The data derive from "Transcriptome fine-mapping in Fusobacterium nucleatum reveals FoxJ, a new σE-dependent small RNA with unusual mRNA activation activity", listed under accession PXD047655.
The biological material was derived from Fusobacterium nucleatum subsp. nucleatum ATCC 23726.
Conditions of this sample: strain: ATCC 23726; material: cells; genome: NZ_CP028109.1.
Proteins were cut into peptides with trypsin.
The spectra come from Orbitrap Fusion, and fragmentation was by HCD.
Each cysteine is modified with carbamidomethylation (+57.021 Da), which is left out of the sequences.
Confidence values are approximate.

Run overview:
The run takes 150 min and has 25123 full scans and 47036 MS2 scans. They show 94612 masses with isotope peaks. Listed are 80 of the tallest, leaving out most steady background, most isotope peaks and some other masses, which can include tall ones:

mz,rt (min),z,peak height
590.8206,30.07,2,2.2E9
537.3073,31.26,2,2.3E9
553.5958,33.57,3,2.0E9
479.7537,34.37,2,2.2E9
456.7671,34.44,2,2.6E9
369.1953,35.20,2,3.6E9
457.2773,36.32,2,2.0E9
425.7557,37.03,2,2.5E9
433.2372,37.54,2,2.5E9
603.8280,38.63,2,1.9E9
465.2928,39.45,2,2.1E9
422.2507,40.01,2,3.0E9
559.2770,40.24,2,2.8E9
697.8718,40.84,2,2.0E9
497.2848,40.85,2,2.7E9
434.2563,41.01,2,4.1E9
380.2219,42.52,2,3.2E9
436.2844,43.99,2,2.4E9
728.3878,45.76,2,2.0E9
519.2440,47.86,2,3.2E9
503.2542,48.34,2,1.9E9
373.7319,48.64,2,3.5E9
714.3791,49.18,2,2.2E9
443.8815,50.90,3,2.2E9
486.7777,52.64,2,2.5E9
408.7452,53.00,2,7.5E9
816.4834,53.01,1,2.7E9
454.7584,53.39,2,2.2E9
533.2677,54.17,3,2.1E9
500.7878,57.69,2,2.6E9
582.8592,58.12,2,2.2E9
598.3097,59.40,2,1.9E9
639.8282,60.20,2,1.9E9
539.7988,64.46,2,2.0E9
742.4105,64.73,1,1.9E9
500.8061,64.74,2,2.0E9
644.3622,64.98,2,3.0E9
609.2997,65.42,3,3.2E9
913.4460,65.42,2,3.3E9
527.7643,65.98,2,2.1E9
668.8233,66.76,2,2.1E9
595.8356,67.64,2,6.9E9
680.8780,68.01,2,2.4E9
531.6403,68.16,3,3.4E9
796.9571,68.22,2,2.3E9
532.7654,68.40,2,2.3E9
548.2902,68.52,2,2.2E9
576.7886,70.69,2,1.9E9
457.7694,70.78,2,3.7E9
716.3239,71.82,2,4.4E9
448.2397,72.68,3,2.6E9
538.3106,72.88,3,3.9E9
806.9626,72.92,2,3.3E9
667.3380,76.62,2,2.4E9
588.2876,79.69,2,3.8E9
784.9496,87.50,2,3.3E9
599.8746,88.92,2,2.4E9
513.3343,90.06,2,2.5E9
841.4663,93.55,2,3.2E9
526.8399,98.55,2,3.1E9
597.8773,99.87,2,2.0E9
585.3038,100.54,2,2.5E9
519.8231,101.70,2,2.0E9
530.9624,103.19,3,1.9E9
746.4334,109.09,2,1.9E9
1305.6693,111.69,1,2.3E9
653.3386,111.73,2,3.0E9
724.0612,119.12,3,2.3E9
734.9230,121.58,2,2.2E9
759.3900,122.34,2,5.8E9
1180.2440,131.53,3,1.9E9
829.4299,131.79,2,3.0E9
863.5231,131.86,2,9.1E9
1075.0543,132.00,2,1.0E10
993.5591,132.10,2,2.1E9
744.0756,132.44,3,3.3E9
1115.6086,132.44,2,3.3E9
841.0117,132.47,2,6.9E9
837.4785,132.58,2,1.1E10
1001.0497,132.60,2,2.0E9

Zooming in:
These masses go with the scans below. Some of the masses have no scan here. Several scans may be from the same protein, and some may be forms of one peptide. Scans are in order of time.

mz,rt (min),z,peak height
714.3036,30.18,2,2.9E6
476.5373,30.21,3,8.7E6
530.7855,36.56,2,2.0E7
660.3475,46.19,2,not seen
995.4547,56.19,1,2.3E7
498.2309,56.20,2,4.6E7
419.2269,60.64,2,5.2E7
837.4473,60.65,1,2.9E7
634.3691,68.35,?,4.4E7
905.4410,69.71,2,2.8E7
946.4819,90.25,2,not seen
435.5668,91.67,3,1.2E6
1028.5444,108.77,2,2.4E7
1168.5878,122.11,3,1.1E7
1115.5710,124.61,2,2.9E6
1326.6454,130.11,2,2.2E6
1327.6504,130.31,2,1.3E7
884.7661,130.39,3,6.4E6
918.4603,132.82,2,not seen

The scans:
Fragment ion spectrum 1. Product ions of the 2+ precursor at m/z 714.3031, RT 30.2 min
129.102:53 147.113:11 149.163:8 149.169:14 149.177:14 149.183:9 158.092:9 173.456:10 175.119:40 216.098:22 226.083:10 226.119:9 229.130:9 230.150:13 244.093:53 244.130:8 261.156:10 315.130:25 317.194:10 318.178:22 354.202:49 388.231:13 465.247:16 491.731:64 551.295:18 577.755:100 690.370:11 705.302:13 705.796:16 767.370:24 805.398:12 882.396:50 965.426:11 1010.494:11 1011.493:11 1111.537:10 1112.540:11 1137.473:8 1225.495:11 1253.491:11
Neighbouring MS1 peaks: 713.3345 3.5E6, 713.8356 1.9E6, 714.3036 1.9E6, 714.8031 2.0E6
Matches:
  ASDGDCDRYAAAR, probability 0.99
Protein: DUF4241 domain-containing protein (HMPREF0397_0599, D5RBL4)
Ion assignments:
175.119 → y1 +R
317.194 → y3 +AA
388.231 → y4 +A
551.295 → y5 +Y
354.202 → y6 2+ +R
491.731 → y8 2+ +CD
577.755 → y10 2+ +GD
1253.491 → b12
158.092 → y1-NH3
229.130 → y2-NH3
690.370 → y6-NH3
805.398 → y7-NH3
965.426 → y8-NH3
1137.473 → y10-NH3
1225.495 → a12
705.302 → prec-H2O 2+
705.796 → prec-NH3 2+

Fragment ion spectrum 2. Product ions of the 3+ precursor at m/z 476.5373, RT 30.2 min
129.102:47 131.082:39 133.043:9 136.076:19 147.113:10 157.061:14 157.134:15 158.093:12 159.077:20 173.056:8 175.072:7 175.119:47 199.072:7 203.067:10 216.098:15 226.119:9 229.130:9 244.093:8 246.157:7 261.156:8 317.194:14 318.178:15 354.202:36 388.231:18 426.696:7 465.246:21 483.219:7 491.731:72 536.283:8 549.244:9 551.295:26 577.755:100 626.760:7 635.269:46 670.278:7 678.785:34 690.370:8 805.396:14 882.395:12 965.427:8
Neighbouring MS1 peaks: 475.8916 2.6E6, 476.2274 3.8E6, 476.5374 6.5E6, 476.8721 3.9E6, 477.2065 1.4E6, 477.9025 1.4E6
The same neutral mass as scan 1, at another charge and at about the same time. The peaks in common include scan 1's y1, y3, y4, y5, y6 2+, y8 2+ and y10 2+.
Matches:
  ASDGDCDRYAAAR, probability 0.99
Protein: DUF4241 domain-containing protein (HMPREF0397_0599, D5RBL4)
Ion assignments:
175.119 → y1 +R
246.157 → y2 +A
317.194 → y3 +A
388.231 → y4 +A
551.295 → y5 +Y
354.202 → y6 2+ +R
491.731 → y8 2+ +CD
549.244 → y9 2+ +D
577.755 → y10 2+ +G
635.269 → y11 2+ +D
678.785 → y12 2+ +S
159.077 → b2 +AS
158.093 → y1-NH3
229.130 → y2-NH3
690.370 → y6-NH3
805.396 → y7-NH3
965.427 → y8-NH3
483.219 → y8-NH3 2+
626.760 → y11-NH3 2+
670.278 → y12-NH3 2+
131.082 → a2
173.056 → internal DG
175.072 → internal SD-CO
203.067 → internal SD
133.043 → C(cam) immonium
136.076 → Y immonium

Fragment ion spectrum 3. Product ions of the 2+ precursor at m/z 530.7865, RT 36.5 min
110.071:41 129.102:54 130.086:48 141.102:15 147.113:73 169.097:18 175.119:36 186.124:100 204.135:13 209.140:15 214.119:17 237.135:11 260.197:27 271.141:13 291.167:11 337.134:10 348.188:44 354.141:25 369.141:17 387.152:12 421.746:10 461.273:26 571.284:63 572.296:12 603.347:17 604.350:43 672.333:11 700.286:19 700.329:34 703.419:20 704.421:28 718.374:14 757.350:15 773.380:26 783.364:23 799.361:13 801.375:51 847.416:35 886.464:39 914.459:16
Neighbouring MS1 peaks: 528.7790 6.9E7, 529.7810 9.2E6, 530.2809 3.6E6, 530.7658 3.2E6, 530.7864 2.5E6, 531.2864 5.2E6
Matches:
  RGEIDETLK, probability 0.99
Protein: Permease, YjgP/YjgQ family (HMPREF0397_0165, D5RAD0)
Ion assignments:
147.113 → y1 +K
260.197 → y2 +L
571.284 → b5
700.329 → b6 +E
801.375 → b7 +T
914.459 → b8 +L
129.102 → y1-H2O
130.086 → y1-NH3
237.135 → y4-NH3 2+
783.364 → b7-H2O
672.333 → a6
773.380 → a7
886.464 → a8
Another precursor seems to contribute: NVEEQIGSGK (2+), giving y2 204.135, b2 214.119, y3 291.167, y4 348.188, y5 461.273, y7 718.374, y8 847.416

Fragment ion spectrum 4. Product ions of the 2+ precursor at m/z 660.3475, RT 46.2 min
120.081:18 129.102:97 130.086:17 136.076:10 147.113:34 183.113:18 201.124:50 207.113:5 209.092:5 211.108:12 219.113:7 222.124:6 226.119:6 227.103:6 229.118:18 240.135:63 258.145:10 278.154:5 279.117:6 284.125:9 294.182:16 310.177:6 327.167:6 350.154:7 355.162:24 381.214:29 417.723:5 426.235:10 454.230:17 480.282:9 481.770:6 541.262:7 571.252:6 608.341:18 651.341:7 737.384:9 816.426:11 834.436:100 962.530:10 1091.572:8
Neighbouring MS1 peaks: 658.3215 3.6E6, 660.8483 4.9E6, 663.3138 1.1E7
Matches:
  EVEKPEGAVSFK, probability 0.99
Protein: CinA-like protein (FN1929, Q8RHR9)
Ion assignments:
147.113 → y1 +K
294.182 → y2 +F
381.214 → y3 +S
480.282 → y4 +V
608.341 → y6 +GA
737.384 → y7 +E
834.436 → y8 +P
417.723 → y8 2+
962.530 → y9 +K
481.770 → y9 2+
1091.572 → y10 +E
229.118 → b2 +EV
129.102 → y1-H2O
130.086 → y1-NH3
816.426 → y8-H2O
211.108 → b2-H2O
201.124 → a2
651.341 → prec-H2O 2+
209.092 → internal PE-H2O
227.103 → internal PE
240.135 → internal EK-H2O
258.145 → internal EK
284.125 → internal PEG
355.162 → internal PEGA
454.230 → internal PEGAV
541.262 → internal PEGAVS
120.081 → F immonium

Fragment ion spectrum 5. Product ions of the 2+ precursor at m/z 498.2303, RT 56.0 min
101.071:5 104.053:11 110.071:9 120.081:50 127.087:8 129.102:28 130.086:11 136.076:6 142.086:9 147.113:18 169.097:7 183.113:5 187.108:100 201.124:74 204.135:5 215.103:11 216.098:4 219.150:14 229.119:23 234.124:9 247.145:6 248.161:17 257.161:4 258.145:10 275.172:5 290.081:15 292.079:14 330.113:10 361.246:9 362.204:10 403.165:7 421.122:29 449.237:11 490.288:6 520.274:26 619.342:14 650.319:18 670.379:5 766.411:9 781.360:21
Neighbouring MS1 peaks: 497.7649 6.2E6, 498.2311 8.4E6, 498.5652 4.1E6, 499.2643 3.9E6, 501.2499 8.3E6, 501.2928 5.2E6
Matches:
  DVMCEITK, probability 0.99
Protein: a variant or close relative of CinA-like protein (FN1929, Q8RHR9)
Ion assignments:
147.113 → y1 +K
248.161 → y2 +T
361.246 → y3 +I
490.288 → y4 +E
650.319 → y5 +C
781.360 → y6 +M
215.103 → b2 +DV
129.102 → y1-H2O
130.086 → y1-NH3
187.108 → a2
403.165 → internal CEI
421.122 → internal MCE
104.053 → M immonium
Another precursor seems to contribute: DLFVASSQK (2+), giving b2 229.119, y2 275.172, y3 362.204, y4 449.237, y5 520.274, y6 619.342, y7 766.411

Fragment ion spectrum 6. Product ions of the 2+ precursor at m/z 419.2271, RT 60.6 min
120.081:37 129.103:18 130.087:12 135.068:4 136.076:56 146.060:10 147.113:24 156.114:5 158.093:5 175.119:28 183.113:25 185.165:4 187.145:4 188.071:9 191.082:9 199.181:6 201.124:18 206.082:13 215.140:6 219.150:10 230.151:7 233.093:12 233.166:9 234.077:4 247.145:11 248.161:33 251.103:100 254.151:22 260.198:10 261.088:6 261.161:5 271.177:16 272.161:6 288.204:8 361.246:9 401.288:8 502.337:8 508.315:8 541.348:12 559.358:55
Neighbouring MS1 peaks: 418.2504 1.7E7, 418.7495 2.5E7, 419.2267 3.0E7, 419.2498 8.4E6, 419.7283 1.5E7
Matches:
  DYGTLIR, probability 0.99
Protein: CinA-like protein (FN1929, Q8RHR9)
Ion assignments:
175.119 → y1 +R
288.204 → y2 +I
401.288 → y3 +L
502.337 → y4 +T
559.358 → y5 +G
158.093 → y1-NH3
271.177 → y2-NH3
541.348 → y5-H2O
261.088 → b2-H2O
251.103 → a2
187.145 → internal TL-CO
215.140 → internal TL
254.151 → internal GTL-H2O
272.161 → internal GTL
136.076 → Y immonium

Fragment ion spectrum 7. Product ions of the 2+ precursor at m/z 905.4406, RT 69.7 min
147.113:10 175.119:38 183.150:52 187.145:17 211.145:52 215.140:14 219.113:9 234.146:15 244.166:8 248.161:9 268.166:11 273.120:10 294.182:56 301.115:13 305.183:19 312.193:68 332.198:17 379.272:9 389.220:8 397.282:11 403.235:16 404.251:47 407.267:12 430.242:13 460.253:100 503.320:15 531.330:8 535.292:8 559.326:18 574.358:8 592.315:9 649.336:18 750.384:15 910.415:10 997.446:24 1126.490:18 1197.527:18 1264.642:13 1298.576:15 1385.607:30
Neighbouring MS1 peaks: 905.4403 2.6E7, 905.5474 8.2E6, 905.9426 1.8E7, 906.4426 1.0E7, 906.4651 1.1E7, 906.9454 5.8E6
Matches:
  PLTISTAESCTGGMVASK, probability 0.99
Protein: CinA-like protein (FN1929, Q8RHR9)
Ion assignments:
147.113 → y1 +K
234.146 → y2 +S
305.183 → y3 +A
404.251 → y4 +V
535.292 → y5 +M
592.315 → y6 +G
649.336 → y7 +G
750.384 → y8 +T
910.415 → y9 +C
997.446 → y10 +S
1126.490 → y11 +E
1197.527 → y12 +A
1298.576 → y13 +T
1385.607 → y14 +S
211.145 → b2 +PL
312.193 → b3 +T
294.182 → b3-H2O
407.267 → b4-H2O
183.150 → a2
187.145 → internal LT-CO
215.140 → internal LT

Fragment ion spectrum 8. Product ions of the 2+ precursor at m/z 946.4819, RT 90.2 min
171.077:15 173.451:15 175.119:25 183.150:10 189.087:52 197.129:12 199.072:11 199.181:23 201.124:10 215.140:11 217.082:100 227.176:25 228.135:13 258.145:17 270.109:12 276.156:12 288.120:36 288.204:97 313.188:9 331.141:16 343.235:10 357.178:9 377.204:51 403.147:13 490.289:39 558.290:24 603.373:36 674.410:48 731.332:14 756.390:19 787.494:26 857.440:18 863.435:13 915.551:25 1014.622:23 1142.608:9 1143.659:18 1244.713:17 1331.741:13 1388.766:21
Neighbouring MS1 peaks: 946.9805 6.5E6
Matches:
  SEADTGSTEVQIALLTEK, probability 0.99
Protein: Small ribosomal subunit protein uS15 (rpsO, Q8RHN4)
Ion assignments:
276.156 → y2 +EK
377.204 → y3 +T
490.289 → y4 +L
603.373 → y5 +L
674.410 → y6 +A
787.494 → y7 +I
915.551 → y8 +Q
1014.622 → y9 +V
1143.659 → y10 +E
1244.713 → y11 +T
1331.741 → y12 +S
1388.766 → y13 +G
217.082 → b2 +SE
288.120 → b3 +A
403.147 → b4 +D
258.145 → y2-H2O
199.072 → b2-H2O
270.109 → b3-H2O
189.087 → a2
197.129 → internal LT-H2O
199.181 → internal LL-CO
215.140 → internal LT
227.176 → internal LL
228.135 → internal VQ
313.188 → internal QIA
357.178 → internal EVQ

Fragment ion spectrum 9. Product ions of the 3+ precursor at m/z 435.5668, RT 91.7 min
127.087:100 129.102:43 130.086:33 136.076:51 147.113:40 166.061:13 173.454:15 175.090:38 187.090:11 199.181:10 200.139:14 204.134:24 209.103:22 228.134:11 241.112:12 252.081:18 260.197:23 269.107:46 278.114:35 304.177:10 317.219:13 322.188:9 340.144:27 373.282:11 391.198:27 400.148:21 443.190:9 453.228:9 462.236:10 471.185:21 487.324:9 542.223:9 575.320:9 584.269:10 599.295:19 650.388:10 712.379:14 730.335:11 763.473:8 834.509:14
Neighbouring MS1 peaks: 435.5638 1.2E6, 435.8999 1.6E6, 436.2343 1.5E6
Matches:
  AMMHALYNLLK, probability 0.99
Protein: CinA-like protein (FN1929, Q8RHR9)
Ion assignments:
147.113 → y1 +K
260.197 → y2 +L
373.282 → y3 +L
487.324 → y4 +N
650.388 → y5 +Y
763.473 → y6 +L
834.509 → y7 +A
471.185 → b4
542.223 → b5 +A
129.102 → y1-H2O
130.086 → y1-NH3
175.090 → a2
443.190 → a4
322.188 → internal HAL
340.144 → internal MHA
391.198 → internal LYN
400.148 → internal MMH
453.228 → internal MHAL
462.236 → internal ALYN
136.076 → Y immonium

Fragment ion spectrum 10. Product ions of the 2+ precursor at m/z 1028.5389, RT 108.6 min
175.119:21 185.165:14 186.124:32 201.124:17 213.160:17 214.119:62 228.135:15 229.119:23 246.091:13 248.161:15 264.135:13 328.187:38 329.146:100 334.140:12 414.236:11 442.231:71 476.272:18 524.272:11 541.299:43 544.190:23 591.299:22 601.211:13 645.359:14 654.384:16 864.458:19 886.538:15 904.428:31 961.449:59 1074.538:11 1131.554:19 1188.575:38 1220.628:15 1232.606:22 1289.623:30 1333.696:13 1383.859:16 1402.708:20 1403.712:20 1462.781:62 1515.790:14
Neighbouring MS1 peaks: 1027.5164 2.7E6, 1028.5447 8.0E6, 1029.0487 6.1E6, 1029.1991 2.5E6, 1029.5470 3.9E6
Matches:
  NVDLVILTGGLGPTDDDITK, probability 0.90
Protein: CinA-like protein (FN1929, Q8RHR9)
Ion assignments:
248.161 → y2 +TK
476.272 → y4 +DI
591.299 → y5 +D
904.428 → y8 +PTD
961.449 → y9 +G
1074.538 → y10 +L
1131.554 → y11 +G
1188.575 → y12 +G
1289.623 → y13 +T
1402.708 → y14 +L
1515.790 → y15 +I
214.119 → b2 +NV
329.146 → b3 +D
442.231 → b4 +L
541.299 → b5 +V
654.384 → b6 +I
524.272 → b5-NH3
186.124 → a2
414.236 → a4
185.165 → internal LV-CO
201.124 → internal DL-CO
213.160 → internal LV
228.135 → internal GGL
229.119 → internal DL
328.187 → internal VDL
544.190 → internal PTDDD
1403.712 → y14 iso1

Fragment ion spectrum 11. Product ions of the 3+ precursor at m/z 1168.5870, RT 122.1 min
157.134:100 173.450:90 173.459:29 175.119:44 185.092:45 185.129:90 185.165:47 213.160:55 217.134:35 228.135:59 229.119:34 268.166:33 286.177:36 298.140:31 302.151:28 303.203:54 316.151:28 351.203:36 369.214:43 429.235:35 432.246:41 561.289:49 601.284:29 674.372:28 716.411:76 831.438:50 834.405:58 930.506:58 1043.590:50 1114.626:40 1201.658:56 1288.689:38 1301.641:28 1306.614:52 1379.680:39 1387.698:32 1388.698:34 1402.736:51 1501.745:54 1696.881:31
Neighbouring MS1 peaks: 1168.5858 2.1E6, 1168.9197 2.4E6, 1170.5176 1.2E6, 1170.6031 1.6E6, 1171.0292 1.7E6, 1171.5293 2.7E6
Matches: no reliable match

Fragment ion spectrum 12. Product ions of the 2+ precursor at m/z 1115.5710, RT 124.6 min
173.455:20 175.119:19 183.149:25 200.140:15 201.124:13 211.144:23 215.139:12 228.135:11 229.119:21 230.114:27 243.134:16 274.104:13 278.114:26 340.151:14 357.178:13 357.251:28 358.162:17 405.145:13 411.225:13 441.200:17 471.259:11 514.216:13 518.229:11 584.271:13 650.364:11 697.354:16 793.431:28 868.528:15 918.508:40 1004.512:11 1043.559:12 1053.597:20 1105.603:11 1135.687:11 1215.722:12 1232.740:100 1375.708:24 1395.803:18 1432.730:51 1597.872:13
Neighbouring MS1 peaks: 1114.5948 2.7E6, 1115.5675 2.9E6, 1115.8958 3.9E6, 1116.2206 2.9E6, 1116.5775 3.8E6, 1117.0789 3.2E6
Matches:
  ELDVLDIGPCSIPTGEFLVR, probability 0.90
Protein: DUF4241 domain-containing protein (HMPREF0397_0599, D5RBL4)
Ion assignments:
175.119 → y1 +R
918.508 → y8
1375.708 → y12
1432.730 → y13 +G
243.134 → b2 +EL
358.162 → b3 +D
340.151 → b3-H2O
215.139 → a2
Another precursor seems to contribute: ISGEMIMAYPPGIPIIIAGER (2+), giving b2 201.124, b5 518.229, y8 868.528, y11 1135.687, y12 1232.740, y13 1395.803, y15 1597.872

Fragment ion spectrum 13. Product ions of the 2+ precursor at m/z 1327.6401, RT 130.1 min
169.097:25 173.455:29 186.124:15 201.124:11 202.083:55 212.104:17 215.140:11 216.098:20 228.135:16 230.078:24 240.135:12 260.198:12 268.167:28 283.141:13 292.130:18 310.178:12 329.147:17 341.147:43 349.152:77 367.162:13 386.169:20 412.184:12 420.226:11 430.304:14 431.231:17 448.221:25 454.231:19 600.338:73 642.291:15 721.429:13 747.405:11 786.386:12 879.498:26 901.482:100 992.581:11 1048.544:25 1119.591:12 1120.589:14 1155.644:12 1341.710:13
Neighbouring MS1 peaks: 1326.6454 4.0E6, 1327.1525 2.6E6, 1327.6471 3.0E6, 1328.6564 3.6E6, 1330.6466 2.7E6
Matches:
  NDVGMAPAVYIDGMVAFPGFPNELK picked at isotope +2, probability 0.90
Protein: CinA-like protein (FN1929, Q8RHR9)
Ion assignments:
260.198 → y2 +LK
600.338 → y5 +PNE
747.405 → y6 +F
901.482 → y8 +PG
1048.544 → y9 +F
1119.591 → y10 +A
230.078 → b2 +ND
329.147 → b3 +V
386.169 → b4 +G
202.083 → a2
240.135 → internal APA
268.167 → internal PAV
341.147 → internal PNE
431.231 → internal PAVY
454.231 → internal PNEL
642.291 → internal PGFPNE
1120.589 → y10 iso1

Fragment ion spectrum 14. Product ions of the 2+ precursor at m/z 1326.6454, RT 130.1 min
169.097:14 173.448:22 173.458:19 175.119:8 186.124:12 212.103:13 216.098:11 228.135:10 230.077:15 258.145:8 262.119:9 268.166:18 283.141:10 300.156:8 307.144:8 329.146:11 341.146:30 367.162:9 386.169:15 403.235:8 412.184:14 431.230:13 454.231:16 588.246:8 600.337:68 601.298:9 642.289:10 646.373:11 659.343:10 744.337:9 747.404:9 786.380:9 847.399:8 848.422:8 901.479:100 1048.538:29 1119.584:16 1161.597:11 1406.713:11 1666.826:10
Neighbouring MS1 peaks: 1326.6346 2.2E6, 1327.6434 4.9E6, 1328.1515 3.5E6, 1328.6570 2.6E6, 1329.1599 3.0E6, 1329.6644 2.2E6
Matches:
  NDVGMAPAVYIDGMVAFPGFPNELK, probability 0.90
Protein: CinA-like protein (FN1929, Q8RHR9)
Ion assignments:
600.337 → y5
747.404 → y6 +F
901.479 → y8 +PG
1048.538 → y9 +F
1119.584 → y10 +A
1406.713 → y13 +GMV
230.077 → b2 +ND
329.146 → b3 +V
386.169 → b4 +G
588.246 → b6 +MA
169.097 → internal AP
212.103 → internal PN
268.166 → internal PAV
341.146 → internal PNE
431.230 → internal PAVY
454.231 → internal PNEL
642.289 → internal PGFPNE
659.343 → internal PAVYID

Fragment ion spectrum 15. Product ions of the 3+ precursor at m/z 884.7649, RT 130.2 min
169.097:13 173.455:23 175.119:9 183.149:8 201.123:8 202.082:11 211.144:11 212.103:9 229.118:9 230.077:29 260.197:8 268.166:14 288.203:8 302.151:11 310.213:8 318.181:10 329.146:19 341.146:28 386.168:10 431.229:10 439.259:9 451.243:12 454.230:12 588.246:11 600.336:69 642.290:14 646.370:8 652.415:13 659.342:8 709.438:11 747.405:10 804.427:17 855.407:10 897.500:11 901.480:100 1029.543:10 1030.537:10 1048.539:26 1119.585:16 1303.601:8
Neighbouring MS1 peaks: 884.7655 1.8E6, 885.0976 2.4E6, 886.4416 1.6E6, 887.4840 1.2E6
The same neutral mass as scan 14, at another charge and at about the same time. Shared peaks include that scan's b3, b4, b6, y5, y6, y8, y9 and y10.
Matches:
  NDVGMAPAVYIDGMVAFPGFPNELK, probability 0.99
Protein: CinA-like protein (FN1929, Q8RHR9)
Ion assignments:
260.197 → y2 +LK
600.336 → y5 +PNE
747.405 → y6 +F
804.427 → y7 +G
901.480 → y8 +P
451.243 → y8 2+
1048.539 → y9 +F
1119.585 → y10 +A
230.077 → b2 +ND
329.146 → b3 +V
386.168 → b4 +G
588.246 → b6 +MA
855.407 → b9 +PAV
1303.601 → b13
1030.537 → y9-H2O
202.082 → a2
169.097 → internal AP
201.123 → internal ID-CO
212.103 → internal PN
229.118 → internal ID
268.166 → internal PAV
302.151 → internal FPG
318.181 → internal VAF
341.146 → internal PNE
431.229 → internal PAVY
454.230 → internal PNEL
642.290 → internal PGFPNE
659.342 → internal PAVYID

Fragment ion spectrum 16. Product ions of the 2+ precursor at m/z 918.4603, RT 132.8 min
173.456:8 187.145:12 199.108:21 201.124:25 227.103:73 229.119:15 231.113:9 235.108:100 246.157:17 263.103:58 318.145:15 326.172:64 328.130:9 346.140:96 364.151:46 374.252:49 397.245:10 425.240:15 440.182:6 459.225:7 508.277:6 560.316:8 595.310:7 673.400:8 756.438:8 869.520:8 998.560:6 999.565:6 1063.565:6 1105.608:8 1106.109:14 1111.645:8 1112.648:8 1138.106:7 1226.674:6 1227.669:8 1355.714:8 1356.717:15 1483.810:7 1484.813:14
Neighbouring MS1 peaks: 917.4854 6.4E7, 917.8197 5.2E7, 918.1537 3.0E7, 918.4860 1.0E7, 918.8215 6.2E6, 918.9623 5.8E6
Matches:
  DLFTEGDIFYEFLVK, probability 0.60
Protein: CinA-like protein (FN1929, Q8RHR9), if the peptide is right
Ion assignments:
229.119 → b2 +DL
459.225 → b4-H2O
201.124 → a2
Another precursor seems to contribute: DFTIPEVVTSIKEDIELM(+15.99)LADARK (3+), giving b2 263.103, b3 364.151, y3 374.252, y5 560.316, y6 673.400

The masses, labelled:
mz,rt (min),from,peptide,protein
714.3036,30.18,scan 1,ASDGDCDRYAAAR,DUF4241 domain-containing protein (D5RBL4)
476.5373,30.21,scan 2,ASDGDCDRYAAAR,DUF4241 domain-containing protein (D5RBL4)
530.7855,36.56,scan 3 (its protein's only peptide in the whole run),RGEIDETLK,"Permease, YjgP/YjgQ family (D5RAD0) (rests on one peptide)"
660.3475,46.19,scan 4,EVEKPEGAVSFK,FN1929
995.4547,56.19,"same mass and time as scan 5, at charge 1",DVMCEITK,a variant or close relative of FN1929
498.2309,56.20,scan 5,DVMCEITK,a variant or close relative of FN1929
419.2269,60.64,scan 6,DYGTLIR,FN1929
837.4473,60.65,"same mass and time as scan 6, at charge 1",DYGTLIR,FN1929
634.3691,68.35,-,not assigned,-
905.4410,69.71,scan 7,PLTISTAESCTGGMVASK,FN1929
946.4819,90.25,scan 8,SEADTGSTEVQIALLTEK,rpsO
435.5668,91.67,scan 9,AMMHALYNLLK,FN1929
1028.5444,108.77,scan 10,NVDLVILTGGLGPTDDDITK,FN1929
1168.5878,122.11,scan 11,not assigned,-
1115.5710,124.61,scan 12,ELDVLDIGPCSIPTGEFLVR,DUF4241 domain-containing protein (D5RBL4)
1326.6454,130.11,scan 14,NDVGMAPAVYIDGMVAFPGFPNELK,FN1929
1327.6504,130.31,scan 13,NDVGMAPAVYIDGMVAFPGFPNELK picked at isotope +2,FN1929
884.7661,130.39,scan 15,NDVGMAPAVYIDGMVAFPGFPNELK,FN1929
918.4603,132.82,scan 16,DLFTEGDIFYEFLVK (uncertain),"FN1929, if the peptide is right"

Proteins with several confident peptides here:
- Scans 1, 2 and 12: 2 peptides of DUF4241 domain-containing protein (HMPREF0397_0599, D5RBL4). These scans cover residues 37-56 and 88-100 of its 251 residues.
- Scans 4, 5, 6, 7, 9, 10, 13, 14 and 15: 7 peptides of CinA-like protein (FN1929, Q8RHR9) or of its close relatives. Scan 16 may belong here too.